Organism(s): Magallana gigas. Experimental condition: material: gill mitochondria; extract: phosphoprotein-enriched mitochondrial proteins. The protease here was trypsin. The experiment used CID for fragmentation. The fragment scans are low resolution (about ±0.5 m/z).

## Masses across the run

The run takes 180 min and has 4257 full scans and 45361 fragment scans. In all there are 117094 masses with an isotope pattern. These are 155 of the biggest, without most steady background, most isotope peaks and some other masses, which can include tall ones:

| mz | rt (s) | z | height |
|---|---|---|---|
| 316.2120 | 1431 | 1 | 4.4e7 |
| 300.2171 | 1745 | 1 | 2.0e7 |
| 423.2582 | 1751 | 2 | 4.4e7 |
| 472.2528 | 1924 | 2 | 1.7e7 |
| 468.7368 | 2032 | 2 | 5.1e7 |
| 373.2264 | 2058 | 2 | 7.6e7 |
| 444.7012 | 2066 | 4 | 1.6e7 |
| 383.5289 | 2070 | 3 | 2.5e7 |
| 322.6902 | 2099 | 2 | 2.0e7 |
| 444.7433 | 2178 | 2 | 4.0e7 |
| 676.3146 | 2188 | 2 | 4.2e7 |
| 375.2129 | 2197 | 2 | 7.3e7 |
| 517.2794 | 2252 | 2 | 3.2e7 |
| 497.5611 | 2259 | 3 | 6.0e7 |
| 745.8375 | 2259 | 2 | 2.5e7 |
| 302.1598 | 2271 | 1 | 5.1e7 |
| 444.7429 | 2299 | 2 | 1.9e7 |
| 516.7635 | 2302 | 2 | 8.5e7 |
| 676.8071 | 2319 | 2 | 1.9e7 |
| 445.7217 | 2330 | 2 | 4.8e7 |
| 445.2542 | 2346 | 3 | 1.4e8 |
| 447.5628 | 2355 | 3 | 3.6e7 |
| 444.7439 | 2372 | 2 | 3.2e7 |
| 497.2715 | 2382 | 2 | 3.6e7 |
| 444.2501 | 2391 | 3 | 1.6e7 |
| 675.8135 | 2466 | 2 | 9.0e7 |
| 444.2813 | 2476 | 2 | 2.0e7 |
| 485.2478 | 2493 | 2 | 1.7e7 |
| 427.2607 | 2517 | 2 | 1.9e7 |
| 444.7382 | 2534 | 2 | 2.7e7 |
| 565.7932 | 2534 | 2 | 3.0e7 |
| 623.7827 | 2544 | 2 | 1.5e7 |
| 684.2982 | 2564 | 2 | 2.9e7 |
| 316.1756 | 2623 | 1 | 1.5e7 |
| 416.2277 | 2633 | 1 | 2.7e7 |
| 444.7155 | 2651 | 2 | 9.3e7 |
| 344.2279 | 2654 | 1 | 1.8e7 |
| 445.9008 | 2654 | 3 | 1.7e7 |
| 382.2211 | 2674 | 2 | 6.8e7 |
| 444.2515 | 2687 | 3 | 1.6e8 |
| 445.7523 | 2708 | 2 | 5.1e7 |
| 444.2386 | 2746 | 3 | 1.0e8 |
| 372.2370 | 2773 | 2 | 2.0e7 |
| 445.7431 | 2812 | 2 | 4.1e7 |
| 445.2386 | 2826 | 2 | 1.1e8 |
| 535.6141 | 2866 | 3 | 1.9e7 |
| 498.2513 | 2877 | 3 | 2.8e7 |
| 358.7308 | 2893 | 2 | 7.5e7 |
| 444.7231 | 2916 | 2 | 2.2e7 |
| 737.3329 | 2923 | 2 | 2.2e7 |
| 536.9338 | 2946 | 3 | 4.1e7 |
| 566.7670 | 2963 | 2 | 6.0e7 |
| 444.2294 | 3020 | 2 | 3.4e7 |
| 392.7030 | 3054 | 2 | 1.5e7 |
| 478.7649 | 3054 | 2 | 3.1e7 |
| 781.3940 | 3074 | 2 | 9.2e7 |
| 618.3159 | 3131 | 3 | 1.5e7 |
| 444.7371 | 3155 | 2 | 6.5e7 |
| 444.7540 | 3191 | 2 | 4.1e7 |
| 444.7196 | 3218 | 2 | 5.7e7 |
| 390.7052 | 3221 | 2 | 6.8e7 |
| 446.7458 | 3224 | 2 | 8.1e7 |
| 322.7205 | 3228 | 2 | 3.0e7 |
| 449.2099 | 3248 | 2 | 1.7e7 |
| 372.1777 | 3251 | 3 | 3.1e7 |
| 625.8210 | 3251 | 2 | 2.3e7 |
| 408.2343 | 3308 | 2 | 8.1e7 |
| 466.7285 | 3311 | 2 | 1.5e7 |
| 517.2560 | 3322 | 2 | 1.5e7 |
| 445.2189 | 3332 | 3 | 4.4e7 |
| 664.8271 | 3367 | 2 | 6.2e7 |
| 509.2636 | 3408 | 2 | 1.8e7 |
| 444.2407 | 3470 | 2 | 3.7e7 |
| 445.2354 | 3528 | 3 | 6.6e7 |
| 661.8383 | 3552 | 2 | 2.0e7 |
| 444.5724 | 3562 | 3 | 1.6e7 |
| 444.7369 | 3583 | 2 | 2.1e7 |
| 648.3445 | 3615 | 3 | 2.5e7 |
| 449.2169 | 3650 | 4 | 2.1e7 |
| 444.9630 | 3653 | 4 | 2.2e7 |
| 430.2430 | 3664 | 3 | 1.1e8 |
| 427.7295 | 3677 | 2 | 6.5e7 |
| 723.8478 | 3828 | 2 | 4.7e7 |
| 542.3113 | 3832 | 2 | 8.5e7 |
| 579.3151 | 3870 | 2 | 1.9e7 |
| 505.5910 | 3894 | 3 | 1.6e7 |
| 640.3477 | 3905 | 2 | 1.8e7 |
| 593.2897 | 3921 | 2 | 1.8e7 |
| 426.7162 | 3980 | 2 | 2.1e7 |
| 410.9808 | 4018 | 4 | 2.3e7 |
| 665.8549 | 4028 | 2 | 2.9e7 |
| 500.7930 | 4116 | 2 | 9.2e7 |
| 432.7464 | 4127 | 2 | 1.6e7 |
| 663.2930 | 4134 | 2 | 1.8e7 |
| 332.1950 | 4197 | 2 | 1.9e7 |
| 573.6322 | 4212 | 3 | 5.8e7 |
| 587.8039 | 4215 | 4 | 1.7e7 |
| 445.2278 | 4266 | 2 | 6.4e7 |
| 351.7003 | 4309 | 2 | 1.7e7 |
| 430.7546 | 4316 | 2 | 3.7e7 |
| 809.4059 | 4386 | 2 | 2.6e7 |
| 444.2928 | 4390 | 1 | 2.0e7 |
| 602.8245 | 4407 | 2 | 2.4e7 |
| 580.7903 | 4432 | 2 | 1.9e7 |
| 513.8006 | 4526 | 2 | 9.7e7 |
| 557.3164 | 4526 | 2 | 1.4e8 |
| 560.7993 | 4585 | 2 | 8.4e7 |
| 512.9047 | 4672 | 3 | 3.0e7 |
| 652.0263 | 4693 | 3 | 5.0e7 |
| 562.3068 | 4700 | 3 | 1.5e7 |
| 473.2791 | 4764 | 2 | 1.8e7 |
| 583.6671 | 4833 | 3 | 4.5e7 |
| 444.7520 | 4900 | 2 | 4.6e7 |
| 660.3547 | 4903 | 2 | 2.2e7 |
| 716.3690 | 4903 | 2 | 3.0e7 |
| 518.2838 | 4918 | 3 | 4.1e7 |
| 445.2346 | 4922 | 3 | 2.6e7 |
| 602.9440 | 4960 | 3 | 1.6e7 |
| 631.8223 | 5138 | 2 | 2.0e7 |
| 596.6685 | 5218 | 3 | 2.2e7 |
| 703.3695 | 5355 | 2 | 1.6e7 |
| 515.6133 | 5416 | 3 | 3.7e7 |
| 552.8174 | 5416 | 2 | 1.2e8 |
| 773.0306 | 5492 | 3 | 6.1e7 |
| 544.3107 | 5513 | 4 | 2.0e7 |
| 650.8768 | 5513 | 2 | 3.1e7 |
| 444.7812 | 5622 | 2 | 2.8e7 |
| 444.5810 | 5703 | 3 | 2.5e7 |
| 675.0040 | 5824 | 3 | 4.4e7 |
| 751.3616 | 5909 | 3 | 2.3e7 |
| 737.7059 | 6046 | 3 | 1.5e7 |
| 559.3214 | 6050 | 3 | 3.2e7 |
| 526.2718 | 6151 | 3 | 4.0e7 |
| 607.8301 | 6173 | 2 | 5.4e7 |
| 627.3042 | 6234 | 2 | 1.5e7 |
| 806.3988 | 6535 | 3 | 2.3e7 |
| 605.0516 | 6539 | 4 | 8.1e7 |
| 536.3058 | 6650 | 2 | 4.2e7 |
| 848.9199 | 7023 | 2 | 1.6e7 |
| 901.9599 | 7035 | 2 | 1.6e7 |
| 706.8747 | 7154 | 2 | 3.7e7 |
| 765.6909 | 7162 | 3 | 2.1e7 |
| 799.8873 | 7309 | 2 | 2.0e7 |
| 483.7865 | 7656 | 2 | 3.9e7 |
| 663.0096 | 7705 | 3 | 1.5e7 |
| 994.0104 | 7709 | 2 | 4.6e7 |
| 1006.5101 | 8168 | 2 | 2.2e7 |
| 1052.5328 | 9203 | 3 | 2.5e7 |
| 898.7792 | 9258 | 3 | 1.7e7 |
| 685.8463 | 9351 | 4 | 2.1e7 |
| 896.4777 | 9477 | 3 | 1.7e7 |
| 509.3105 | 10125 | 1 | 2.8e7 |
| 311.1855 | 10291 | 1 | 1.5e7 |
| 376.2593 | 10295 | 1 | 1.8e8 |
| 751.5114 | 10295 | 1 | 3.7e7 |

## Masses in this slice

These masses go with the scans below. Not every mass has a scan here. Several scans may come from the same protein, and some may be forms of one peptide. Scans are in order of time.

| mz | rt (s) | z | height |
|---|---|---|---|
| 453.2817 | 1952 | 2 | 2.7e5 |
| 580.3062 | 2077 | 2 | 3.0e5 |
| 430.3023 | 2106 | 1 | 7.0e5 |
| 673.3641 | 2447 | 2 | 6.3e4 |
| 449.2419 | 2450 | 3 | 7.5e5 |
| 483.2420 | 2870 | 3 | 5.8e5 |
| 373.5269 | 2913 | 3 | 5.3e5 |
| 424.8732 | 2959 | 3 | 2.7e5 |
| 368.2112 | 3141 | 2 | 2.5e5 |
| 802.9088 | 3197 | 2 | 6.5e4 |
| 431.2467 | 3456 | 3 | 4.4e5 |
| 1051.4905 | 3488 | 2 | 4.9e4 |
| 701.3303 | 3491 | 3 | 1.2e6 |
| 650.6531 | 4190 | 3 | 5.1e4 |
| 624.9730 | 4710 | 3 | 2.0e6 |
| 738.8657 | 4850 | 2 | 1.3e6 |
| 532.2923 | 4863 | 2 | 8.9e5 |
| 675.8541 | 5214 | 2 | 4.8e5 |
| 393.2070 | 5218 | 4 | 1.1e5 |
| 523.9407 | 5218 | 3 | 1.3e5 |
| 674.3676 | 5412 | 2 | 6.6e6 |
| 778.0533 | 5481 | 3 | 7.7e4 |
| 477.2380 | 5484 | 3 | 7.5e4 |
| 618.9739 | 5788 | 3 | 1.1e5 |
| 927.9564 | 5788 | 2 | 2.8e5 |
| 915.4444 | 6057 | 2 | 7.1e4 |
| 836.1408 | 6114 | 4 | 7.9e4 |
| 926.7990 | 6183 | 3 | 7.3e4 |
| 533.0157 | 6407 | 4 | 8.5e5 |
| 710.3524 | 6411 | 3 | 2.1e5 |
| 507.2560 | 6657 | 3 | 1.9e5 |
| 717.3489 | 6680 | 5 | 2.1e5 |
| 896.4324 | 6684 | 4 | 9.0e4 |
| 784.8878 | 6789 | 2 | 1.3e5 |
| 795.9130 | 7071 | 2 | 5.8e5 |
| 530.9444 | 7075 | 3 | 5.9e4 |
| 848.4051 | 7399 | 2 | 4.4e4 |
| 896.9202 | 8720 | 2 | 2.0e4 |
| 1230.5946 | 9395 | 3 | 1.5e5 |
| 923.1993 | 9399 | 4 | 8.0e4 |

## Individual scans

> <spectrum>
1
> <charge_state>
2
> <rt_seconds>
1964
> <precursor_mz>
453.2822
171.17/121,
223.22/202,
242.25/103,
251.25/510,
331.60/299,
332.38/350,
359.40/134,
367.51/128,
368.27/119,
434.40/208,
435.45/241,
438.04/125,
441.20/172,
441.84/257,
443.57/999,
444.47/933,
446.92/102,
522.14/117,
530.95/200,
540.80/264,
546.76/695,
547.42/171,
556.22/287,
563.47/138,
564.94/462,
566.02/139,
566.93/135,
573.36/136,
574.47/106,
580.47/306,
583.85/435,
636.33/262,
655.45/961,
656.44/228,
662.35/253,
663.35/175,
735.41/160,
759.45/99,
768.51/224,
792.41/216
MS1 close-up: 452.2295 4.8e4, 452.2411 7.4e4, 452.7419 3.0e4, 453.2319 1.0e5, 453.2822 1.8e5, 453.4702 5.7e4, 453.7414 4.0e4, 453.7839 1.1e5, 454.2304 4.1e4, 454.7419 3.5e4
Annotated peaks:
m/z 556.22: y5
m/z 655.45: y6 +V
m/z 768.51: y7 +L
m/z 251.25: b2 +HL
m/z 759.45: b7
m/z 332.38: b3-H2O
m/z 223.22: a2
m/z 656.44: y6 13C
Possible identities:
1. HLVVPNVK (confident, 99%)

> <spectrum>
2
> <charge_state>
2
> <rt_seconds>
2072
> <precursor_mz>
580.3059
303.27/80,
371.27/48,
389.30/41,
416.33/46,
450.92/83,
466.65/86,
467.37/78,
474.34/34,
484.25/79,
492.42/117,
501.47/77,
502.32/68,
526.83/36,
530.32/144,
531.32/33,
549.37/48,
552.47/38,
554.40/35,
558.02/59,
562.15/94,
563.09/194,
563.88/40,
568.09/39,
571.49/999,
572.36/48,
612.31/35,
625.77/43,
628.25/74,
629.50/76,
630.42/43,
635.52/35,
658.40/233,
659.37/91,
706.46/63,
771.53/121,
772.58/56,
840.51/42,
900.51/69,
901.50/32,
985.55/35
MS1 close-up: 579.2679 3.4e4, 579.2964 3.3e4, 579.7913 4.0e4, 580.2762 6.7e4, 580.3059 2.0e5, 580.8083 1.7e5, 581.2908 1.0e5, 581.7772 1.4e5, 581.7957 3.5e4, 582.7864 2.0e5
Annotated peaks:
m/z 303.27: y2 +QR
m/z 416.33: y3 +I
m/z 530.32: y4 +N
m/z 658.40: y5 +Q
m/z 771.53: y6 +I
m/z 900.51: y7 +E
m/z 450.92: y7^2
m/z 501.47: y8^2 +T
m/z 389.30: b4
m/z 502.32: b5 +I
m/z 985.55: b9
m/z 492.42: y8-H2O^2
m/z 371.27: b4-H2O
m/z 484.25: b5-H2O
m/z 612.31: b6-H2O
m/z 840.51: b8-NH3
m/z 474.34: a5
m/z 571.49: precursor-H2O^2
m/z 531.32: y4 13C
m/z 659.37: y5 13C
m/z 772.58: y6 13C
m/z 901.50: y7 13C
Possible identities:
1. TGTEIQNIQR (confident, 99%)

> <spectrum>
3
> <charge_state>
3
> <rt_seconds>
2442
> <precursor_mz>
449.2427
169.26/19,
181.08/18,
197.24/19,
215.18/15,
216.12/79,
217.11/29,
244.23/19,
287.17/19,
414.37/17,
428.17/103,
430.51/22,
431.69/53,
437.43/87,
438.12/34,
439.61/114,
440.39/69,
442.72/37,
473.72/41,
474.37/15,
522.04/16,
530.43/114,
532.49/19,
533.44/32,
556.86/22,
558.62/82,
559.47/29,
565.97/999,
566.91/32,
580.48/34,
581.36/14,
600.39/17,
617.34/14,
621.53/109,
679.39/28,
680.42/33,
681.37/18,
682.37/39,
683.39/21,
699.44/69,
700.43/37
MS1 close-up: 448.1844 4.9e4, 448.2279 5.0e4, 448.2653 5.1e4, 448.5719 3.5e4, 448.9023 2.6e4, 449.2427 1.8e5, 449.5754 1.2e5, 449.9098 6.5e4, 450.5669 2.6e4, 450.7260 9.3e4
Annotated peaks:
m/z 473.72: y8^2
m/z 530.43: y9^2 +I
m/z 565.97: y10^2 +A
m/z 216.12: b2 +SQ
Possible identities:
1. SQAIATHDYIVK (confident, 99%)

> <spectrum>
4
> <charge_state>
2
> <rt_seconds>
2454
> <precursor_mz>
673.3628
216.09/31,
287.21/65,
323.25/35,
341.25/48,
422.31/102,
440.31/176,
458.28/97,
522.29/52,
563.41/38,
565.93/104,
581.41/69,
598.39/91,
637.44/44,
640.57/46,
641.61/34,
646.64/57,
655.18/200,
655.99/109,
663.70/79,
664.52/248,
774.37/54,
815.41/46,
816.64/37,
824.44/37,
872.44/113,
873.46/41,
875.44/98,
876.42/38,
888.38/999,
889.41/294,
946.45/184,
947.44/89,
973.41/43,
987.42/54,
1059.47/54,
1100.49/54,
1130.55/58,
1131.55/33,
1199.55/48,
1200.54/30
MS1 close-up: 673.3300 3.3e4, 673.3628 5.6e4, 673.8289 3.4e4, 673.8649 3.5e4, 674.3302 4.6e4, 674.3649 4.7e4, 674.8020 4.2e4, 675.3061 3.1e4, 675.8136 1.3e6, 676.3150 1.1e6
Annotated peaks:
m/z 522.29: y4
m/z 637.44: y5 +D
m/z 774.37: y6 +H
m/z 875.44: y7 +T
m/z 946.45: y8 +A
m/z 1059.47: y9 +I
m/z 1130.55: y10 +A
m/z 565.93: y10^2
m/z 216.09: b2 +SQ
m/z 287.21: b3 +A
m/z 824.44: b8
m/z 987.42: b9 +Y
m/z 1100.49: b10 +I
m/z 1199.55: b11 +V
m/z 341.25: y3-H2O
m/z 664.52: precursor-H2O^2
m/z 876.42: y7 13C
m/z 947.44: y8 13C
m/z 1131.55: y10 13C
m/z 1200.54: b11 13C
Possible identities:
1. SQAIATHDYIVK (probable, 90%)

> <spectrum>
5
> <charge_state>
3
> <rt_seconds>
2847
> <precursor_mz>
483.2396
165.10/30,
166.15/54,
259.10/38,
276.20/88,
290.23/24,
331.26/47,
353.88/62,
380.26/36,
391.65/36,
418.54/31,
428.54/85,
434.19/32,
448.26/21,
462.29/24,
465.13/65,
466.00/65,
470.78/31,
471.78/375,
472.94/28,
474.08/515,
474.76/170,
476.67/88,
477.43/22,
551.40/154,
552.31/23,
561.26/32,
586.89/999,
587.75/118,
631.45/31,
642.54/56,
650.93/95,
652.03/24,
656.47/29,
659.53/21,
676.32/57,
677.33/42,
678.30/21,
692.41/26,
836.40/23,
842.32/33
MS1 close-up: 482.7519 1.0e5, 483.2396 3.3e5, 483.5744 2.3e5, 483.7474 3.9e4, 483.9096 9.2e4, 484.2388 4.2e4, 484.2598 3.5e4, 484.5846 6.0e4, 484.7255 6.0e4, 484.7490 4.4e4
Annotated peaks:
m/z 331.26: y2 +RR
m/z 353.88: y5^2 +FLD
m/z 551.40: y8^2 +HEE
m/z 586.89: y9^2 +A
m/z 650.93: y10^2 +Q
m/z 276.20: b2 +FQ
m/z 259.10: b2-NH3
Possible identities:
1. FQAHEEFLDRR (confident, 99%)

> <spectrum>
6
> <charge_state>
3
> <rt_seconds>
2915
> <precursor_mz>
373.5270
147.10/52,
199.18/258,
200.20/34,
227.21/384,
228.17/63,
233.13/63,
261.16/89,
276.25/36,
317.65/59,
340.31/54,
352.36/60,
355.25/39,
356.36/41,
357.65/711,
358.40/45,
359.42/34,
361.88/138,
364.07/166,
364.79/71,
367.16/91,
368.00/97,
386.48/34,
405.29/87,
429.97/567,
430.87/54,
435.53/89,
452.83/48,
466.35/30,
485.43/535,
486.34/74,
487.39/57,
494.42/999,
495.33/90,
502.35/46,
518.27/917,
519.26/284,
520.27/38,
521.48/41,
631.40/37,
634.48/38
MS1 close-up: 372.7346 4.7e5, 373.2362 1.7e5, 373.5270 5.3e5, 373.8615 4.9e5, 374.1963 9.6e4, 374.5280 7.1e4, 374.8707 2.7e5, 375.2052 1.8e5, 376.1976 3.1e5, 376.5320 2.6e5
Annotated peaks:
m/z 147.10: y1 +K
m/z 634.48: y5
m/z 386.48: y6^2 +H
m/z 494.42: y8^2 +ES
m/z 364.07: b6-H2O^2
m/z 233.13: a2
m/z 261.16: y2 or b2
m/z 429.97: y7^2 or b7^2
m/z 485.43: b4 or y8-H2O^2
m/z 368.00: precursor-H2O^3
Possible identities:
1. MESHFLINK (confident, 99%)

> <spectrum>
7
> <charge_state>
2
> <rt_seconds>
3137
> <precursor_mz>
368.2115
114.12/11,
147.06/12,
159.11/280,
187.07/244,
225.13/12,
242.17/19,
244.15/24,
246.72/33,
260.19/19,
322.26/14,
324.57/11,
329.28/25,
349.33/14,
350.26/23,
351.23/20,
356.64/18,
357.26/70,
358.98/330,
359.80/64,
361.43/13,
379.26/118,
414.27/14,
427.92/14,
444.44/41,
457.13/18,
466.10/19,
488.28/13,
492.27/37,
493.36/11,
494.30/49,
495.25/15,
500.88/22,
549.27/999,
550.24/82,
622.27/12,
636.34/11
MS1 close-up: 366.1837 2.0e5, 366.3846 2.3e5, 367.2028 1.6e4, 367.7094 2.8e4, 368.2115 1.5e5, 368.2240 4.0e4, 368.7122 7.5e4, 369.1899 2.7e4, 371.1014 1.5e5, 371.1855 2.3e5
Annotated peaks:
m/z 379.26: y3 +GFR
m/z 492.27: y4 +L
m/z 246.72: y4^2
m/z 549.27: y5 +G
m/z 187.07: b2 +SV
m/z 244.15: b3 +G
m/z 357.26: b4 +L
m/z 159.11: a2
m/z 329.28: a4
m/z 358.98: precursor-H2O^2
m/z 493.36: y4 13C
m/z 550.24: y5 13C
Possible identities:
1. SVGLGFR (confident, 99%)

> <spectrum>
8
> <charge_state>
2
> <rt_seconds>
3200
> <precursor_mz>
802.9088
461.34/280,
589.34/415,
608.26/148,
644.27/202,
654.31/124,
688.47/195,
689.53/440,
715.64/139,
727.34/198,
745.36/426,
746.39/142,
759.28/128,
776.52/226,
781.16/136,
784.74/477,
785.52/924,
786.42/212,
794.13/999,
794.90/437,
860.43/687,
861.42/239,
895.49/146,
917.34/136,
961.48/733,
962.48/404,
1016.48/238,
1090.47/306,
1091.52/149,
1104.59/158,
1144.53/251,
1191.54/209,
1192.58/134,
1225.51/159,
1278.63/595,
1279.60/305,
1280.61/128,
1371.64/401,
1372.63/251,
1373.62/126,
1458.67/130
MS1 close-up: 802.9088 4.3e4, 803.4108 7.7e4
Annotated peaks:
m/z 461.34: y4
m/z 589.34: y5 +Q
m/z 688.47: y6 +V
m/z 860.43: y8 +GD
m/z 961.48: y9 +T
m/z 1090.47: y10 +E
m/z 1191.54: y11 +T
m/z 1278.63: y12 +S
m/z 689.53: y13^2 +V
m/z 644.27: b7
m/z 745.36: b8 +T
m/z 917.34: b10 +GD
m/z 1016.48: b11 +V
m/z 1144.53: b12 +Q
m/z 1371.64: b14 +NI
m/z 1458.67: b15 +S
m/z 727.34: b8-H2O
m/z 794.13: precursor-H2O^2
m/z 746.39: b8 13C
m/z 861.42: y8 13C
m/z 962.48: y9 13C
m/z 1091.52: y10 13C
m/z 1192.58: y11 13C
m/z 1279.60: y12 13C
m/z 1372.63: b14 13C
Possible identities:
1. GVAVSTETGDVQNISK (confident, 99%)

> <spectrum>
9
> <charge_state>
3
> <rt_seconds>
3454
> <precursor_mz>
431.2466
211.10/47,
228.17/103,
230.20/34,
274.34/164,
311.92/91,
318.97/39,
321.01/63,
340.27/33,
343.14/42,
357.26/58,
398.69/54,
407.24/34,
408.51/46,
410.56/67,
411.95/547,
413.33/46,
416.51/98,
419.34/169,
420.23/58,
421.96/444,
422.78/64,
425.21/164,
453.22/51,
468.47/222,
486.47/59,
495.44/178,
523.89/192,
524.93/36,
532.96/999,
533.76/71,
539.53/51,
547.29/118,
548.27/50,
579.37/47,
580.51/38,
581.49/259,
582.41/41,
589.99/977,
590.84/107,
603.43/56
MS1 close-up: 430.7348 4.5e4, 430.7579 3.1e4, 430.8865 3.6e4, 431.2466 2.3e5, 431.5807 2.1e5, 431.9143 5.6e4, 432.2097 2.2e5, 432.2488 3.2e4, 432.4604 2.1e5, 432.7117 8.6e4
Annotated peaks:
m/z 311.92: y5^2
m/z 411.95: y7^2 +AE
m/z 468.47: y8^2 +I
m/z 532.96: y9^2 +E
m/z 589.99: y10^2 +N
m/z 228.17: b2 +LN
m/z 357.26: b3 +E
m/z 523.89: y9-H2O^2
m/z 425.21: precursor-H2O^3
Possible identities:
1. LNEIAEYAIKK (confident, 99%)

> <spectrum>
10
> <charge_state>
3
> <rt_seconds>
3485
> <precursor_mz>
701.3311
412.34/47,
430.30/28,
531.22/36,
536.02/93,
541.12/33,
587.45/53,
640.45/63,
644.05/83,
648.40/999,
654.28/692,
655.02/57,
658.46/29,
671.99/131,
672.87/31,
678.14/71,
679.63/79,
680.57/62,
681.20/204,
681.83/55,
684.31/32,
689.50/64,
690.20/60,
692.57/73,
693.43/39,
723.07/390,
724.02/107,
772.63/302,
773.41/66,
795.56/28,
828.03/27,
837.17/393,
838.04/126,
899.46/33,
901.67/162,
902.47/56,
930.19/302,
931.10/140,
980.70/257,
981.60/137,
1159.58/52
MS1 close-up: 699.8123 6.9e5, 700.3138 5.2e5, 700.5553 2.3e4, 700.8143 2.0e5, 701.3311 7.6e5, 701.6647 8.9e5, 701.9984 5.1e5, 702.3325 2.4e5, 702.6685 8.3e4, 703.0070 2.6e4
Annotated peaks:
m/z 531.22: y4
m/z 536.02: y10^2
m/z 644.05: y12^2 +TD
m/z 679.63: y13^2 +A
m/z 723.07: y14^2 +S
m/z 837.17: y16^2 +EV
m/z 901.67: y17^2 +E
m/z 930.19: y18^2 +G
m/z 980.70: y19^2 +T
m/z 654.28: y19^3
m/z 430.30: b5
m/z 658.46: b7 +EV
m/z 828.03: y16-H2O^2
m/z 899.46: b10-H2O
m/z 671.99: y20-H2O^3 or y20-NH3^3
m/z 772.63: y15^2 or y6
Possible identities:
1. AATGEEVSATDLGGAQLHC[+57.0215]SK (confident, 99%)

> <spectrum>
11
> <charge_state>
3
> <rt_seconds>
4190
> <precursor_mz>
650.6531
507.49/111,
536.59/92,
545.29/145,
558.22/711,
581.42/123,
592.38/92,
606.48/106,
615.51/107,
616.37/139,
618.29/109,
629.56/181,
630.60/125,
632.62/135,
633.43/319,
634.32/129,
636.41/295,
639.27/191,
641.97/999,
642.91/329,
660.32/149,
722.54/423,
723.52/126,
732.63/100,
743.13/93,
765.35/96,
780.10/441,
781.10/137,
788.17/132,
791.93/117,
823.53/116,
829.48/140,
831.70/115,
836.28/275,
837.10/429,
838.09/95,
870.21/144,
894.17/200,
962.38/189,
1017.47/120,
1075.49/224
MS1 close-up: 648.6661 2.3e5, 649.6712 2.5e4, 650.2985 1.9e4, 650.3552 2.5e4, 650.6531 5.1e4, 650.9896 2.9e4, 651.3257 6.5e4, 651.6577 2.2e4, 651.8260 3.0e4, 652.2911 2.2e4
Annotated peaks:
m/z 545.29: y4
m/z 660.32: y5 +D
m/z 636.41: y10^2
m/z 722.54: y12^2 +GD
m/z 780.10: y13^2 +D
m/z 894.17: y15^2 +DI
m/z 558.22: y9^2 or y14^3
Possible identities:
1. YDIDGDRVLDKDEQIR (probable, 90%)

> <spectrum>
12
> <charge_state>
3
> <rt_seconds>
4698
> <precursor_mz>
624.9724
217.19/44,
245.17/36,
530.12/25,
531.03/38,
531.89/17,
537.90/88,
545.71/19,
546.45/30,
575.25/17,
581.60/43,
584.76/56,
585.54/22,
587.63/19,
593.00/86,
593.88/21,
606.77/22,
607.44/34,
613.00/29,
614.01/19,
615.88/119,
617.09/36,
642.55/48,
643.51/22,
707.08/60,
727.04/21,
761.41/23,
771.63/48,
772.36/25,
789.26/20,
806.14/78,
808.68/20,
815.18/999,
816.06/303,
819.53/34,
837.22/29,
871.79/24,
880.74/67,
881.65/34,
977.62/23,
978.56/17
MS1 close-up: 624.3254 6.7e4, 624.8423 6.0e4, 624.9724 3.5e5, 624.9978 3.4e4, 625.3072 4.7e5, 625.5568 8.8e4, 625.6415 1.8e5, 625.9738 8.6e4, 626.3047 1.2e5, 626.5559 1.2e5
Annotated peaks: no assignments
Possible identities: no peptide assigned

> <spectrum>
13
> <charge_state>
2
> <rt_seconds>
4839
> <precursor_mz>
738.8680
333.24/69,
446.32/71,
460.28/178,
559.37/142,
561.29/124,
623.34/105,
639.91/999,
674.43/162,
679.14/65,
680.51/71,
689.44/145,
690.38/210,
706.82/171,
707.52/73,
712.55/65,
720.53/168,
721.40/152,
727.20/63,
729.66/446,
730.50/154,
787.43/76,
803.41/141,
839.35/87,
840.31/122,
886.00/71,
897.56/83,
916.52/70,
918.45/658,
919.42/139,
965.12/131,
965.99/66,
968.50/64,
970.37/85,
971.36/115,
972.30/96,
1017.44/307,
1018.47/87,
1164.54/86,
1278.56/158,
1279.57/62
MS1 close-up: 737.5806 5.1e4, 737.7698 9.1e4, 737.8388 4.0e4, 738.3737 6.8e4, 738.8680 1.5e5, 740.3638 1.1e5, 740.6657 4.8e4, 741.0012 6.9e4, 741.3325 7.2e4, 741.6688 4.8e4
Annotated peaks:
m/z 333.24: y3 +GEK
m/z 446.32: y4 +L
m/z 561.29: y5 +D
m/z 690.38: y6 +E
m/z 803.41: y7 +I
m/z 918.45: y8 +D
m/z 1017.44: y9 +V
m/z 1164.54: y10 +M[+15.9949]
m/z 1278.56: y11 +N
m/z 639.91: y11^2
m/z 689.44: y12^2 +V
m/z 460.28: b4
m/z 559.37: b5 +V
m/z 674.43: b6 +D
m/z 787.43: b7 +I
m/z 916.52: b8 +E
m/z 680.51: y12-H2O^2
m/z 729.66: precursor-H2O^2
m/z 919.42: y8 13C
m/z 1018.47: y9 13C
m/z 1279.57: y11 13C
Possible identities:
1. VVNM[+15.9949]VDIEDLGEK (confident, 99%)

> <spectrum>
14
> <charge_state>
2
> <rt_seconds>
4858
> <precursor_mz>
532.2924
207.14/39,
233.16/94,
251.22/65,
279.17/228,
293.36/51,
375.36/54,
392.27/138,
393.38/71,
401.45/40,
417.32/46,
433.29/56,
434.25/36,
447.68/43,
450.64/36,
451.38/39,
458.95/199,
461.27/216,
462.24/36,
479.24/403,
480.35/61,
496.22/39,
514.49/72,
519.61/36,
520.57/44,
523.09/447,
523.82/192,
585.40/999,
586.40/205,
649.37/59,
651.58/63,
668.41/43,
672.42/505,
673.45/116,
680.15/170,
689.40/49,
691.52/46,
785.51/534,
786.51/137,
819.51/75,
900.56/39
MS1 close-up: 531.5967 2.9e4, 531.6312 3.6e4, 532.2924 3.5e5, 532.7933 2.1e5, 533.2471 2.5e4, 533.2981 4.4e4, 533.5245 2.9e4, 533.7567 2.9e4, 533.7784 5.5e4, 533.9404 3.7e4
Annotated peaks:
m/z 375.36: y3 +TVR
m/z 585.40: y5 +PI
m/z 293.36: y5^2
m/z 672.42: y6 +S
m/z 785.51: y7 +L
m/z 900.56: y8 +D
m/z 279.17: b2 +YD
m/z 392.27: b3 +L
m/z 479.24: b4 +S
m/z 689.40: b6 +PI
m/z 461.27: b4-H2O
m/z 251.22: a2
m/z 523.09: precursor-H2O^2
m/z 480.35: b4 13C
m/z 586.40: y5 13C
m/z 673.45: y6 13C
m/z 786.51: y7 13C
Possible identities:
1. YDLSPITVR (confident, 99%)

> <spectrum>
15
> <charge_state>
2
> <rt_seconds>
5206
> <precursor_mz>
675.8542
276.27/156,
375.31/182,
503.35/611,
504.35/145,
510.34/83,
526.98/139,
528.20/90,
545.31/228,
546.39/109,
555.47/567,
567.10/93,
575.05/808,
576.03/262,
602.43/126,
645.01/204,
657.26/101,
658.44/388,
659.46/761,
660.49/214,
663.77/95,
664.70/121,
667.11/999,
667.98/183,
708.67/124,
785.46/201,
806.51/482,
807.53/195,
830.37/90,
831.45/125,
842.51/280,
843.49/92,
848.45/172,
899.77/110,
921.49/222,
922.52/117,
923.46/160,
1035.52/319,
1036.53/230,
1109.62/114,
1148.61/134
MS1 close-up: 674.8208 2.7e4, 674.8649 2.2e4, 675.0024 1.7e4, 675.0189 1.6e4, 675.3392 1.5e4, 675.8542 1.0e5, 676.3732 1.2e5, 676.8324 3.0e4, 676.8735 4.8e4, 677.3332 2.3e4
Annotated peaks:
m/z 276.27: y2 +TR
m/z 375.31: y3 +V
m/z 503.35: y4 +Q
m/z 602.43: y5 +V
m/z 659.46: y6 +G
m/z 806.51: y7 +F
m/z 921.49: y8 +D
m/z 1035.52: y9 +N
m/z 1148.61: y10 +L
m/z 575.05: y10^2
m/z 545.31: b5
m/z 848.45: b8 +FGV
m/z 830.37: b8-H2O
m/z 831.45: b8-NH3
m/z 667.11: precursor-H2O^2
m/z 504.35: y4 13C
m/z 546.39: b5 13C
m/z 660.49: y6 13C
m/z 807.53: y7 13C
m/z 922.52: y8 13C
m/z 1036.53: y9 13C
Possible identities:
1. TTLNDFGVQVTR (confident, 99%)

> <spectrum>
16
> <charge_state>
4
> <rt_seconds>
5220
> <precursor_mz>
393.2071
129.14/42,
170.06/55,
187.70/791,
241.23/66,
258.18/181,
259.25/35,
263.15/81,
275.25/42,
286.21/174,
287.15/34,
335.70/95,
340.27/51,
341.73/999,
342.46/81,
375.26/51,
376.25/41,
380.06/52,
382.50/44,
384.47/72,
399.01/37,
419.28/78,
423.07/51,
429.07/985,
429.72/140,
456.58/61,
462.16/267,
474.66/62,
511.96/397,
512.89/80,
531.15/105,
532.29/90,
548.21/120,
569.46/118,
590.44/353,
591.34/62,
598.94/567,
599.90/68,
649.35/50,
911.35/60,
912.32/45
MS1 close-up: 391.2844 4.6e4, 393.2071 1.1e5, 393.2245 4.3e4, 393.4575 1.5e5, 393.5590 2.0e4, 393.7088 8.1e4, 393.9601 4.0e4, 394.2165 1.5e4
Annotated peaks:
m/z 275.25: y2 +KK
m/z 187.70: y3^2 +V
m/z 399.01: y7^2
m/z 511.96: y9^2 +PE
m/z 341.73: y9^3
m/z 569.46: y10^2 +D
m/z 380.06: y10^3
m/z 429.07: y11^3 +F
m/z 462.16: y12^3 +V
m/z 286.21: b2 +WV
m/z 548.21: b4 +FD
m/z 911.35: b7 +PEH
m/z 598.94: b10^2 +GID
m/z 129.14: y1-H2O
m/z 335.70: y9-H2O^3
m/z 258.18: a2 or y2-NH3
m/z 912.32: b7 13C
Possible identities:
1. WVFDPEHGIDVKK (confident, 99%)

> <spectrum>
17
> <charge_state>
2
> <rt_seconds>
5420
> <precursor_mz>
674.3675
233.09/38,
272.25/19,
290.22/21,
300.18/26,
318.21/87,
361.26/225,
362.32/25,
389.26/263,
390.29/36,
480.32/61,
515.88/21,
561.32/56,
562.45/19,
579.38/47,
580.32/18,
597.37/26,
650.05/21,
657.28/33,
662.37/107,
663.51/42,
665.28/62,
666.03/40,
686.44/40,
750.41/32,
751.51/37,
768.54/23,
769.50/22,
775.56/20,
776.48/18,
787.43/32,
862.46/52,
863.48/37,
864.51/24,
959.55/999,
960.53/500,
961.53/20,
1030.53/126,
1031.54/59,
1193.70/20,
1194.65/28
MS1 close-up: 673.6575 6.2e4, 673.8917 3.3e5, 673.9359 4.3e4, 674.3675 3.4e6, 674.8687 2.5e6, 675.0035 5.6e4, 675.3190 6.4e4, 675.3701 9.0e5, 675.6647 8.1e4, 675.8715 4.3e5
Annotated peaks:
m/z 561.32: y5
m/z 662.37: y6 +T
m/z 775.56: y7 +I
m/z 862.46: y8 +S
m/z 959.55: y9 +P
m/z 480.32: y9^2
m/z 1030.53: y10 +A
m/z 515.88: y10^2
m/z 1193.70: y11 +Y
m/z 597.37: y11^2
m/z 318.21: b3 +GPY
m/z 389.26: b4 +A
m/z 686.44: b7 +PSI
m/z 787.43: b8 +T
m/z 1031.54: b10 +PF
m/z 290.22: a3
m/z 361.26: a4
m/z 665.28: precursor-H2O^2
m/z 390.29: b4 13C
m/z 562.45: y5 13C
m/z 663.51: y6 13C
m/z 863.48: y8 13C
m/z 960.53: y9 13C
Possible identities:
1. GPYAPSITPFAVK (possible, 50%)
2. GPYAPSLTPFAVK (possible, 50%)
I/L variants: identical fragment masses.

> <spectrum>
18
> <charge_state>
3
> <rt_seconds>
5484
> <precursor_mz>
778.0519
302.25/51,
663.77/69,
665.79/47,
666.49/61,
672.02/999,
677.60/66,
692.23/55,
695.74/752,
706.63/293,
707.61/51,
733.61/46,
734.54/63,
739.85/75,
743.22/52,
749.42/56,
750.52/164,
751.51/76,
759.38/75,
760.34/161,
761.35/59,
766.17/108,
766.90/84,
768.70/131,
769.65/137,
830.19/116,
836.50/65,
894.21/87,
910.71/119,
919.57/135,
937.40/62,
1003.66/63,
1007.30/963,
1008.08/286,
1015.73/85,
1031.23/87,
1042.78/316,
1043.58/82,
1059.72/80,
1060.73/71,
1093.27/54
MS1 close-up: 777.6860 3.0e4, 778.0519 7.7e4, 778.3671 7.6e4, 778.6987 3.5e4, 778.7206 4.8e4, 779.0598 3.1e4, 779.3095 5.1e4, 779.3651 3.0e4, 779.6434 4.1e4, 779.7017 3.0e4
Annotated peaks:
m/z 750.52: y6
m/z 830.19: y15^2
m/z 894.21: y16^2 +Q
m/z 1007.30: y18^2 +PE
m/z 672.02: y18^3
m/z 1042.78: y19^2 +A
m/z 695.74: y19^3
m/z 1093.27: y20^2 +T
m/z 302.25: b3-H2O
m/z 743.22: b7-H2O
m/z 751.51: y6 13C
Possible identities:
1. FTAPEQSGYVGFANLPNQVHR (probable, 90%)

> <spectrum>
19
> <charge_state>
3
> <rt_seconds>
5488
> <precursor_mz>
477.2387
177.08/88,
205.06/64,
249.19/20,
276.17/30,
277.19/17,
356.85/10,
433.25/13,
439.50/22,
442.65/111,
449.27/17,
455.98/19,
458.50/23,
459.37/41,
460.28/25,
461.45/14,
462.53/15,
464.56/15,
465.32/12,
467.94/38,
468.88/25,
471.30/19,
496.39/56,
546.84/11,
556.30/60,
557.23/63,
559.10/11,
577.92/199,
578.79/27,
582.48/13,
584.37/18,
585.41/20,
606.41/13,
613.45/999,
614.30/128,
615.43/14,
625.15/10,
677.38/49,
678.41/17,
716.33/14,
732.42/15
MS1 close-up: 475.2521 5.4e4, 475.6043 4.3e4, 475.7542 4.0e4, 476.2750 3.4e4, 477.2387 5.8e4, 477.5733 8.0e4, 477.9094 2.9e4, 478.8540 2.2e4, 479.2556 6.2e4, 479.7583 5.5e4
Annotated peaks:
m/z 496.39: y8^2
m/z 577.92: y9^2 +Y
m/z 613.45: y10^2 +A
m/z 458.50: y11^3 +F
m/z 205.06: b2 +GF
m/z 276.17: b3 +A
m/z 177.08: a2
Possible identities:
1. GFAYLEFDDPKK (probable, 90%)

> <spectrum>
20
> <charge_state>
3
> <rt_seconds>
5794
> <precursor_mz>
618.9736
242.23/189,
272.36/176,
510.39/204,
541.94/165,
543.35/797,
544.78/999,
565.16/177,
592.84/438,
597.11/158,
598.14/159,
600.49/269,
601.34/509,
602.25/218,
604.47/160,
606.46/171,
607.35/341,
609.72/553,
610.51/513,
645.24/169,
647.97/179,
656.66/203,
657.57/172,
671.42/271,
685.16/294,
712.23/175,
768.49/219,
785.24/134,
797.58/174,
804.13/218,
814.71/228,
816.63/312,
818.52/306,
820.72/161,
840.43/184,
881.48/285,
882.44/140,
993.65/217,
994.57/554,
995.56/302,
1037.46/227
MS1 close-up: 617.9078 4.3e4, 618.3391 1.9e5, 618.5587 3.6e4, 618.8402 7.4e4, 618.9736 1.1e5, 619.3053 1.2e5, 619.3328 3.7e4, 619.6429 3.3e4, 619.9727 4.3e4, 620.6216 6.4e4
Annotated peaks:
m/z 543.35: y5
m/z 272.36: y5^2
m/z 671.42: y6 +Q
m/z 818.52: y7 +F
m/z 541.94: y9^2 +TY
m/z 645.24: b6
m/z 1037.46: b9 +QTY
m/z 592.84: b10^2 +F
m/z 797.58: b14^2
m/z 804.13: y14-H2O^2
m/z 510.39: b9-H2O^2
m/z 647.97: b11-H2O^2
Possible identities:
1. VMVDAEQTYFQPAISR (probable, 90%)

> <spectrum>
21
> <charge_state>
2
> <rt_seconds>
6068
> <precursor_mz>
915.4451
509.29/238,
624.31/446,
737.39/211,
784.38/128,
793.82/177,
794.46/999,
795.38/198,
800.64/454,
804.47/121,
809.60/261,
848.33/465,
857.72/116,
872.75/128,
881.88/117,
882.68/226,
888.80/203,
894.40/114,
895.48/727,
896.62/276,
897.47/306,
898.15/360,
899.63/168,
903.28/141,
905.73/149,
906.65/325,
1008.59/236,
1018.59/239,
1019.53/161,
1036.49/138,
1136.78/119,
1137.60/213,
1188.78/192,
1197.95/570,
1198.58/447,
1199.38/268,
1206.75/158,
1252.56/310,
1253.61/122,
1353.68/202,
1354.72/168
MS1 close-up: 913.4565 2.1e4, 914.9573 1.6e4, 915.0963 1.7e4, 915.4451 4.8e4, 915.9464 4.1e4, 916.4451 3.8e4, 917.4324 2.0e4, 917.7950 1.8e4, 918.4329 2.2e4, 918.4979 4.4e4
Annotated peaks:
m/z 509.29: y4
m/z 624.31: y5 +D
m/z 737.39: y6 +L
m/z 794.46: y7 +G
m/z 895.48: y8 +T
m/z 1008.59: y9 +L
m/z 1137.60: y10 +E
m/z 1252.56: y11 +D
m/z 1353.68: y12 +T
m/z 809.60: y14^2 +TY
m/z 1036.49: b9
m/z 1206.75: b11 +GL
m/z 804.47: b7-H2O
m/z 1018.59: b9-H2O
m/z 906.65: precursor-H2O^2
m/z 795.38: y7 13C
m/z 896.62: y8 13C
m/z 1019.53: b9-H2O 13C
m/z 1253.61: y11 13C
m/z 1354.72: y12 13C
Possible identities:
1. VLTYTDELTGLDSTC[+71.0371]K (likely, 70%)

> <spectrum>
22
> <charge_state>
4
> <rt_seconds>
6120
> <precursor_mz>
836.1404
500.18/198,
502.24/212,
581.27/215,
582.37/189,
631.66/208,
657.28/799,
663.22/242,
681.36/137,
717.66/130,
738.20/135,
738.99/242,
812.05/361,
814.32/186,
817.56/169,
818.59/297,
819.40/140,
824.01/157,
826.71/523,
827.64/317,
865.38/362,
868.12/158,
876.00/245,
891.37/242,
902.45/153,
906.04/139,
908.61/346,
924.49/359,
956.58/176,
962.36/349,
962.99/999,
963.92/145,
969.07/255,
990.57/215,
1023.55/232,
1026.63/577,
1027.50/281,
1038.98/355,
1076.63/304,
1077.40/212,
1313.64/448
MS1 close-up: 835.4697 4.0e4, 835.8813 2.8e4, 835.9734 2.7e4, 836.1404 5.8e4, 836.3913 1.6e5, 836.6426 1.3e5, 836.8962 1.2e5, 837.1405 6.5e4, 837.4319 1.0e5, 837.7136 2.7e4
Annotated peaks:
m/z 681.36: y12^2
m/z 812.05: y14^2 +FN
m/z 876.00: y15^2 +Q
m/z 969.07: y17^2 +GE
m/z 1026.63: y18^2 +D
m/z 865.38: y23^3
m/z 1038.98: y27^3
m/z 657.28: y6-H2O
Possible identities:
1. LDDIYEGQKEVDGEQFNVEDVDEKPGAFR (probable, 90%)

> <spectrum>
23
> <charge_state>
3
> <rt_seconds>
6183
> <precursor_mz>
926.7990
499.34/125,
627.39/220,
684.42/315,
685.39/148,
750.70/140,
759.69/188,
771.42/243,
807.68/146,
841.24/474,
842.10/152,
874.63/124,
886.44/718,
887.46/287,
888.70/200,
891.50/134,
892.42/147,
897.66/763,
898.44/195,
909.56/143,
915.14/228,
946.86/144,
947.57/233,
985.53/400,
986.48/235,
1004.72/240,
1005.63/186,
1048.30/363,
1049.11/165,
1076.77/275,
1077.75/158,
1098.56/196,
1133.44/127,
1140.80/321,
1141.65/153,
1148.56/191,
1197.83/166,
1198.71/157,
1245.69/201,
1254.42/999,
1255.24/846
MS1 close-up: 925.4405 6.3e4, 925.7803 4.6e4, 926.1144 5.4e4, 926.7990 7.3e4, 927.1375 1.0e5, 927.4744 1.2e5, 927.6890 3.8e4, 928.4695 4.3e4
Annotated peaks:
m/z 499.34: y4
m/z 627.39: y6 +GA
m/z 684.42: y7 +G
m/z 771.42: y8 +S
m/z 886.44: y9 +D
m/z 985.53: y10 +V
m/z 1098.56: y11 +L
m/z 759.69: b13^2
m/z 841.24: b14^2 +Y
m/z 897.66: b15^2 +L
m/z 946.86: b16^2 +V
m/z 1004.72: b17^2 +D
m/z 1048.30: b18^2 +S
m/z 1076.77: b19^2 +G
m/z 1140.80: b21^2 +GA
m/z 1197.83: b22^2 +N
m/z 1254.42: b23^2 +L
m/z 1133.44: y20^2 or b10
m/z 685.39: y7 13C
m/z 887.46: y9 13C
m/z 986.48: y10 13C
Possible identities:
1. AQEIAQQNHLPC[+71.0371]IYLVDSGGANLPR (unlikely, 35%)

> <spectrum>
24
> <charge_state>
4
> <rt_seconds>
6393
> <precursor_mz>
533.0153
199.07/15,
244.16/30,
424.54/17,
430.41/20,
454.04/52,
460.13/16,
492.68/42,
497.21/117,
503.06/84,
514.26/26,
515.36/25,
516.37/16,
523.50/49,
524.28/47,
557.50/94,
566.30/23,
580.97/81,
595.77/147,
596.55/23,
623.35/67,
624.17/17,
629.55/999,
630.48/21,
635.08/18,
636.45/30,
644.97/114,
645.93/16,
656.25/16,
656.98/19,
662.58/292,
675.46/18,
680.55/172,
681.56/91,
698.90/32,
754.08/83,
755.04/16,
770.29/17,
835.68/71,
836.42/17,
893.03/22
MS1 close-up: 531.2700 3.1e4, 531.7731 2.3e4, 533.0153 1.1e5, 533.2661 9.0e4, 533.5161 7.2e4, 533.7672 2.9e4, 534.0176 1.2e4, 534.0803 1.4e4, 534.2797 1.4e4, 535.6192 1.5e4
Annotated peaks:
m/z 523.50: y9^2
m/z 580.97: y10^2 +D
m/z 644.97: y11^2 +Q
m/z 430.41: y11^3
m/z 454.04: y12^3 +A
m/z 754.08: y13^2 +F
m/z 503.06: y13^3
m/z 835.68: y14^2 +Y
m/z 557.50: y14^3
m/z 893.03: y15^2 +D
m/z 595.77: y15^3
m/z 629.55: y16^3 +T
m/z 244.16: b3 +SGV
m/z 623.35: b6 +TDY
m/z 497.21: y13-H2O^3
m/z 662.58: y17^3 or y6-H2O
m/z 680.55: y6 or y12^2
m/z 624.17: b6 13C
Possible identities:
1. SGVTDYFAQDDIHALHLAR (confident, 99%)

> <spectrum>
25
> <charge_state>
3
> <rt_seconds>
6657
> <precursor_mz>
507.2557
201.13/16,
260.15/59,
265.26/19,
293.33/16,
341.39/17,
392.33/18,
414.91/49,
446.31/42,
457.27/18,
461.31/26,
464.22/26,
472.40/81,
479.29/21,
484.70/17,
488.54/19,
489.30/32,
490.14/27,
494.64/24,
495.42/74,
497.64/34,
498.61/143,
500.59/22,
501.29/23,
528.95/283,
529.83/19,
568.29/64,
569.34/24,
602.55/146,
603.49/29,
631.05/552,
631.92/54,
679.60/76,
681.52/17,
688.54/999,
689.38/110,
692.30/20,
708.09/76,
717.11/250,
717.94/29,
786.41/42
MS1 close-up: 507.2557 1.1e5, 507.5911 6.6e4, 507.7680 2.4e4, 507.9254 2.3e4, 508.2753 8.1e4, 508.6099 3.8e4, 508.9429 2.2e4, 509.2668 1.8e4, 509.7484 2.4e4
Annotated peaks:
m/z 568.29: y5
m/z 414.91: y7^2 +FI
m/z 472.40: y8^2 +D
m/z 528.95: y9^2 +I
m/z 602.55: y10^2 +F
m/z 631.05: y11^2 +G
m/z 688.54: y12^2 +D
m/z 717.11: y13^2 +G
m/z 260.15: b3 +SGD
m/z 464.22: b5 +GF
m/z 692.30: b7 +ID
Possible identities:
1. SGDGFIDFIGQVHK (confident, 99%)

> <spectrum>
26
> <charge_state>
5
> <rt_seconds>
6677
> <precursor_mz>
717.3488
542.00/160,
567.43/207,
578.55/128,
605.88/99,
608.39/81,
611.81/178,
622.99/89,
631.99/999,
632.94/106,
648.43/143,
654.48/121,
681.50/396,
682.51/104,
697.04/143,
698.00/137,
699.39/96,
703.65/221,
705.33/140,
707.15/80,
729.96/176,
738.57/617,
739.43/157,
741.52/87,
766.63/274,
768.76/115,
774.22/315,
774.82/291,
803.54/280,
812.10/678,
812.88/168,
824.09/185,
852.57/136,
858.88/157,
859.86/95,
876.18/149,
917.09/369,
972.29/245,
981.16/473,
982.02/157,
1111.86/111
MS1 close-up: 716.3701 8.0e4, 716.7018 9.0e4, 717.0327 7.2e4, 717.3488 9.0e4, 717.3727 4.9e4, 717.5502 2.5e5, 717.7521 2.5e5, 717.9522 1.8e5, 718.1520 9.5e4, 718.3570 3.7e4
Annotated peaks:
m/z 631.99: y11^2
m/z 738.57: y13^2 +NV
m/z 812.10: y14^2 +F
m/z 876.18: y15^2 +Q
m/z 766.63: b13^2
m/z 824.09: b14^2 +D
m/z 852.57: b15^2 +G
m/z 917.09: b16^2 +E
m/z 981.16: b17^2 +Q
m/z 1111.86: b19^2 +FN
m/z 567.43: y10^2 or b5-H2O
m/z 681.50: y12^2 or b6-NH3
Possible identities:
1. LKLDDIYEGQKEVDGEQFNVEDVDEKPGAFR (probable, 90%)

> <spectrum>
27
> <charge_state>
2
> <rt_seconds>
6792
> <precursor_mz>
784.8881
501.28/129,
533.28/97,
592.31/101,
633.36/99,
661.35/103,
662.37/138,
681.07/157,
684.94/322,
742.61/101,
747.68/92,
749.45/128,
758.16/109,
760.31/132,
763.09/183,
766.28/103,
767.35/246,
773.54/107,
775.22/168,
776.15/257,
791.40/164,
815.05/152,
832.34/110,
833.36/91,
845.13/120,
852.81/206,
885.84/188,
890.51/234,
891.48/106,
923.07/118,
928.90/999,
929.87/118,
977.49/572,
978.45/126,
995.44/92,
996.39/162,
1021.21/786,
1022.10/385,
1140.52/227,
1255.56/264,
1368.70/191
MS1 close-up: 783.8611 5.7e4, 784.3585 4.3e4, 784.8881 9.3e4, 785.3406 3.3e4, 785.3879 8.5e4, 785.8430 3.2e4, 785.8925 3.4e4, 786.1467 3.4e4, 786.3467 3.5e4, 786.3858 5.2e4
Annotated peaks:
m/z 533.28: y5
m/z 662.37: y6 +E
m/z 791.40: y7 +E
m/z 890.51: y8 +V
m/z 977.49: y9 +S
m/z 1140.52: y10 +Y
m/z 1255.56: y11 +D
m/z 1368.70: y12 +L
m/z 684.94: y12^2
m/z 592.31: b5
m/z 661.35: b6-H2O
m/z 760.31: b7-H2O
m/z 776.15: precursor-H2O^2
m/z 891.48: y8 13C
m/z 978.45: y9 13C
Possible identities:
1. SILDYSVEEDLSAK (confident, 99%)

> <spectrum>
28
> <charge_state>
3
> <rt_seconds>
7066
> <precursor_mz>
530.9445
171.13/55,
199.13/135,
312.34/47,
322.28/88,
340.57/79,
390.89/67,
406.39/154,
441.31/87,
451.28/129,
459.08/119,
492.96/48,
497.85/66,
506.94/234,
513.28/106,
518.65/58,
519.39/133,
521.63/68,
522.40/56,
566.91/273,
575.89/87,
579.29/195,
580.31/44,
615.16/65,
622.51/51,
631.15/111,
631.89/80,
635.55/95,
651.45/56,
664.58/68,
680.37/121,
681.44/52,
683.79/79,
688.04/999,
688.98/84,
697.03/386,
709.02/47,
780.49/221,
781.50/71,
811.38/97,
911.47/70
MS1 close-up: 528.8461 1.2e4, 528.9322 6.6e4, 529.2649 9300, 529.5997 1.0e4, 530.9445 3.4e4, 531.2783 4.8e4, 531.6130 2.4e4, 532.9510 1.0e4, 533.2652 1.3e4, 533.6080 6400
Annotated peaks:
m/z 322.28: y2 +FR
m/z 451.28: y3 +E
m/z 579.29: y4 +Q
m/z 680.37: y5 +T
m/z 811.38: y6 +M
m/z 406.39: y6^2
m/z 575.89: y9^2 +PLE
m/z 697.03: y11^2 +IE
m/z 199.13: b2 +VV
m/z 312.34: b3 +I
m/z 441.31: b4 +E
m/z 651.45: b6 +PL
m/z 780.49: b7 +E
m/z 390.89: b7^2
m/z 911.47: b8 +M
m/z 506.94: b9^2 +T
m/z 635.55: b11^2 +QE
m/z 709.02: b12^2 +F
m/z 566.91: y9-H2O^2
m/z 688.04: y11-H2O^2
m/z 497.85: b9-H2O^2
m/z 171.13: a2
m/z 580.31: y4 13C
m/z 681.44: y5 13C
m/z 781.50: b7 13C
Possible identities:
1. VVIEPLEMTQEFR (confident, 99%)

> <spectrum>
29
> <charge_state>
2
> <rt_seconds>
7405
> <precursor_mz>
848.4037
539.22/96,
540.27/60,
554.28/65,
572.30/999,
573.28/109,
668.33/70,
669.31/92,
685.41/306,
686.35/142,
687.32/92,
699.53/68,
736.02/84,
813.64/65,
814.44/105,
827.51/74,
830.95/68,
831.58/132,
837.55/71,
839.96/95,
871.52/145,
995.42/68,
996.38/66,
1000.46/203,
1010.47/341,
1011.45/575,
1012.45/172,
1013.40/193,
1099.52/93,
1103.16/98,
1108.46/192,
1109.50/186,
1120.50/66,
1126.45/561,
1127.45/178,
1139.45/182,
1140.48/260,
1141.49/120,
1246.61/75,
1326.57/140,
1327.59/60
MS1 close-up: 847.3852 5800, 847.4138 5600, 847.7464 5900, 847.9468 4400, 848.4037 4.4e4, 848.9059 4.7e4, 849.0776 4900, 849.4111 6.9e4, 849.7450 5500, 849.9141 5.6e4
Annotated peaks:
m/z 685.41: y5
m/z 814.44: y6 +E
m/z 1010.47: y8 +PV
m/z 1139.45: y9 +E
m/z 686.35: b6
m/z 1011.45: b9 +PVE
m/z 539.22: b5-H2O
m/z 669.31: b6-NH3
m/z 1012.45: b9 13C
Possible identities:
1. EGIAWEPVEYFNNK (probable, 90%)

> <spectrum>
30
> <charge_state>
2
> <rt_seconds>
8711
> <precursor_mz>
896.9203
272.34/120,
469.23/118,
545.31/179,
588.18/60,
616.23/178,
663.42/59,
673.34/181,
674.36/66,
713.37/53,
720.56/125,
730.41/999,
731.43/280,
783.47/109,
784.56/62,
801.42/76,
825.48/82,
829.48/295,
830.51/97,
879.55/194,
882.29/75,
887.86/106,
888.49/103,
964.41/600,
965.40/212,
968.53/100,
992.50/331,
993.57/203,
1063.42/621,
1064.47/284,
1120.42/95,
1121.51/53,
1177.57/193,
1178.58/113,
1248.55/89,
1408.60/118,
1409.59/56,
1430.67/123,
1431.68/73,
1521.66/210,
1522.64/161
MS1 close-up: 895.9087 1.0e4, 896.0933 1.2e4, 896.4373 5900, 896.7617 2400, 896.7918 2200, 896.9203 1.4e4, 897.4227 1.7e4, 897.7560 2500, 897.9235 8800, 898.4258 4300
Annotated peaks:
m/z 272.34: y2 +PR
m/z 545.31: y4 +C[+57.0215]L
m/z 730.41: y6 +GQ
m/z 829.48: y7 +V
m/z 992.50: y8 +Y
m/z 1177.57: y10 +GQ
m/z 720.56: y12^2 +DF
m/z 469.23: b4
m/z 616.23: b5 +F
m/z 801.42: b7 +GQ
m/z 964.41: b8 +Y
m/z 1063.42: b9 +V
m/z 1248.55: b11 +GQ
m/z 1408.60: b12 +C[+57.0215]
m/z 1521.66: b13 +L
m/z 713.37: y6-NH3
m/z 783.47: b7-H2O
m/z 588.18: a5
m/z 673.34: b6 or y5
m/z 1120.42: b10 or y9
m/z 887.86: precursor-H2O^2
m/z 731.43: y6 13C
m/z 784.56: b7-H2O 13C
m/z 830.51: y7 13C
m/z 965.40: b8 13C
m/z 993.57: y8 13C
m/z 1064.47: b9 13C
m/z 1178.58: y10 13C
m/z 1409.59: b12 13C
m/z 1522.64: b13 13C
Possible identities:
1. [-17.0265]-QLEDFGQYVGQC[+57.0215]LPR (confident, 99%)

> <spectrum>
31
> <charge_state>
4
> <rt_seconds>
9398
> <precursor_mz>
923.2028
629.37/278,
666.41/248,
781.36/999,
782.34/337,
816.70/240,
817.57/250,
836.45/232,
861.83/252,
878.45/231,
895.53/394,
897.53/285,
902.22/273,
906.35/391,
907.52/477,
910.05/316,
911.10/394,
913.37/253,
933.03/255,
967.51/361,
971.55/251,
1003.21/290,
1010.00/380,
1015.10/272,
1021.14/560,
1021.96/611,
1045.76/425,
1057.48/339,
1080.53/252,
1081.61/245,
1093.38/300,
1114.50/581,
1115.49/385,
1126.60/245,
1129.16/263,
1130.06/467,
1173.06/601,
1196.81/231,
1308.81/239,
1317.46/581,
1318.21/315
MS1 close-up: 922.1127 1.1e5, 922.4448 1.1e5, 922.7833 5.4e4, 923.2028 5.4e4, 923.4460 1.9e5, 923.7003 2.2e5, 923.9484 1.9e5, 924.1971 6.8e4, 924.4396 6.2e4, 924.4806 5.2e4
Annotated peaks:
m/z 666.41: y5
m/z 781.36: y6 +D
m/z 1057.48: y8 +YI
m/z 1093.38: y28^3
m/z 1126.60: y29^3 +V
m/z 629.37: b6
m/z 816.70: b16^2
m/z 1196.81: b22^2
m/z 1317.46: b24^2 +IQ
m/z 782.34: y6 13C
Possible identities:
1. LTVVDTPGFGDSLNSQDC[+57.0215]FKPIIQYIDSQFER (probable, 90%)

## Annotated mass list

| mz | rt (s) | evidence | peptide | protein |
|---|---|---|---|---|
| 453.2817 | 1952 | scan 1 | HLVVPNVK | Proline dehydrogenase (A0A8W8JPY7) |
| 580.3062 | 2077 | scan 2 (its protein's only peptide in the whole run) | TGTEIQNIQR | B box-type domain-containing protein (K1RD46) (rests on one peptide) |
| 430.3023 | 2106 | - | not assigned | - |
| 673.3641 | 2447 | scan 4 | SQAIATHDYIVK | Endoplasmic reticulum-Golgi intermediate compartment protein 1 (A0A8W8J218) |
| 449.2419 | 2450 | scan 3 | SQAIATHDYIVK | Endoplasmic reticulum-Golgi intermediate compartment protein 1 (A0A8W8J218) |
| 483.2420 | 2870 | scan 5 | FQAHEEFLDRR | Proline dehydrogenase (A0A8W8JPY7) |
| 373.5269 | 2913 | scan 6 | MESHFLINK | Endoplasmic reticulum-Golgi intermediate compartment protein 1 (A0A8W8J218) |
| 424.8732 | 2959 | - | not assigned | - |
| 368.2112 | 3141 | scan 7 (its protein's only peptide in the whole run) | SVGLGFR | Small ribosomal subunit protein uS17 (K1QN79) (rests on one peptide) |
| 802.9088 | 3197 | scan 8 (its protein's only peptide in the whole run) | GVAVSTETGDVQNISK | Thymidylate kinase-like domain-containing protein (A0A8W8M904) (rests on one peptide) |
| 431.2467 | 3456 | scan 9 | LNEIAEYAIKK | Proline dehydrogenase (A0A8W8JPY7) |
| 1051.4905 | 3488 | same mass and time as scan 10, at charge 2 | AATGEEVSATDLGGAQLHC[+57.0215]SK | methylcrotonoyl-CoA carboxylase (A0A8W8P480) |
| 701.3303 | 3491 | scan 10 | AATGEEVSATDLGGAQLHC[+57.0215]SK | methylcrotonoyl-CoA carboxylase (A0A8W8P480) |
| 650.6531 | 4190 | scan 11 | YDIDGDRVLDKDEQIR | Polycystin-2 (K1PC79) |
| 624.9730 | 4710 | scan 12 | not assigned | - |
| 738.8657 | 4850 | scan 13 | VVNM[+15.9949]VDIEDLGEK | CDGSH iron-sulfur domain-containing protein 2 homologue (K1RGS5) |
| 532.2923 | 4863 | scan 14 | YDLSPITVR | Endoplasmic reticulum-Golgi intermediate compartment protein 1 (A0A8W8J218) |
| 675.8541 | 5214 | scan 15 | TTLNDFGVQVTR | Proline dehydrogenase (A0A8W8JPY7) |
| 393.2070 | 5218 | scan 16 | WVFDPEHGIDVKK | Failed axon connections-like protein (K1Q2C5) |
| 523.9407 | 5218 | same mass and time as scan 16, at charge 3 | WVFDPEHGIDVKK | Failed axon connections-like protein (K1Q2C5) |
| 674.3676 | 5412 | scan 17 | GPYAPSITPFAVK (I or L uncertain) | Failed axon connections-like protein (K1Q2C5) |
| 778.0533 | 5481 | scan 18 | FTAPEQSGYVGFANLPNQVHR | Septin (A0A8W8KGU6) |
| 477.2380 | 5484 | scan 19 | GFAYLEFDDPKK | Nucleolin (K1PQP2) |
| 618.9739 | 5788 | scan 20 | VMVDAEQTYFQPAISR | Proline dehydrogenase (A0A8W8JPY7) |
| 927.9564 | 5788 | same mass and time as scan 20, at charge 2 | VMVDAEQTYFQPAISR | Proline dehydrogenase (A0A8W8JPY7) |
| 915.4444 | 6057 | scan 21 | VLTYTDELTGLDSTC[+71.0371]K (uncertain) | NADH dehydrogenase [ubiquinone] iron-sulfur protein 3, mitochondrial (K1Q3W3), if the peptide is right |
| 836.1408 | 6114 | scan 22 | LDDIYEGQKEVDGEQFNVEDVDEKPGAFR | Large ribosomal subunit protein uL18 (K1RPF7) |
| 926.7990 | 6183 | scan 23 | AQEIAQQNHLPC[+71.0371]IYLVDSGGANLPR (only a guess) | methylcrotonoyl-CoA carboxylase (A0A8W8P480), if the peptide is right |
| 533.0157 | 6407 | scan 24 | SGVTDYFAQDDIHALHLAR | methylcrotonoyl-CoA carboxylase (A0A8W8P480) |
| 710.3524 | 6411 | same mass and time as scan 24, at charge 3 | SGVTDYFAQDDIHALHLAR | methylcrotonoyl-CoA carboxylase (A0A8W8P480) |
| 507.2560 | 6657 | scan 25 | SGDGFIDFIGQVHK | protein-tyrosine-phosphatase (A0A8W8NZ04) |
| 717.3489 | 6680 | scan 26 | LKLDDIYEGQKEVDGEQFNVEDVDEKPGAFR | Large ribosomal subunit protein uL18 (K1RPF7) |
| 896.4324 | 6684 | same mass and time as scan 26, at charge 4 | LKLDDIYEGQKEVDGEQFNVEDVDEKPGAFR | Large ribosomal subunit protein uL18 (K1RPF7) |
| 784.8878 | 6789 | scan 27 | SILDYSVEEDLSAK | Proline dehydrogenase (A0A8W8JPY7) |
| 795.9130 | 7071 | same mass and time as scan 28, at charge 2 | VVIEPLEMTQEFR | NADH dehydrogenase [ubiquinone] iron-sulfur protein 3, mitochondrial (K1Q3W3) |
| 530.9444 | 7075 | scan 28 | VVIEPLEMTQEFR | NADH dehydrogenase [ubiquinone] iron-sulfur protein 3, mitochondrial (K1Q3W3) |
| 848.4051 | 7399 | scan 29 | EGIAWEPVEYFNNK | Myosin-IB (A0A8W8KD66) |
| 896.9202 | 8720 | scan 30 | [-17.0265]-QLEDFGQYVGQC[+57.0215]LPR | NADH dehydrogenase [ubiquinone] iron-sulfur protein 3, mitochondrial (K1Q3W3) |
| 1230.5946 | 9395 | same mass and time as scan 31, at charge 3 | LTVVDTPGFGDSLNSQDC[+57.0215]FKPIIQYIDSQFER | Septin (A0A8W8KGU6) |
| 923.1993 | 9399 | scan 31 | LTVVDTPGFGDSLNSQDC[+57.0215]FKPIIQYIDSQFER | Septin (A0A8W8KGU6) |

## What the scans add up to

- Scans 1, 5, 9, 15, 20 and 27: 6 peptides of Proline dehydrogenase (A0A8W8JPY7, Magallana gigas). These scans cover residues 159-172, 205-215, 301-312, 348-355, 381-391 and 395-410 of its 624 residues.
- Scans 3, 4, 6 and 14: 3 peptides of Endoplasmic reticulum-Golgi intermediate compartment protein 1 (A0A8W8J218, Magallana gigas). These scans cover residues 116-124, 179-190 and 233-241 of its 290 residues.
- Scans 10 and 24: 2 peptides of methylcrotonoyl-CoA carboxylase (A0A8W8P480, Magallana gigas). These scans cover residues 247-286 of its 561 residues. Scan 23 may belong here too.
- Scans 16 and 17: 2 peptides of Failed axon connections-like protein (CGI_10004518, K1Q2C5, Magallana gigas). These scans cover residues 56-68 and 156-168 of its 289 residues.
- Scans 18 and 31: 2 peptides of Septin (A0A8W8KGU6, Magallana gigas). These scans cover residues 47-67 and 135-166 of its 425 residues.
- Scans 22 and 26: 2 peptides of Large ribosomal subunit protein uL18 (CGI_10027192, K1RPF7, Magallana gigas). These scans cover residues 122-152 of its 508 residues.
- Scans 28 and 30: 2 peptides of NADH dehydrogenase [ubiquinone] iron-sulfur protein 3, mitochondrial (CGI_10010919, K1Q3W3, Magallana gigas). These scans cover residues 60-74 and 222-234 of its 269 residues. Scan 21 may belong here too.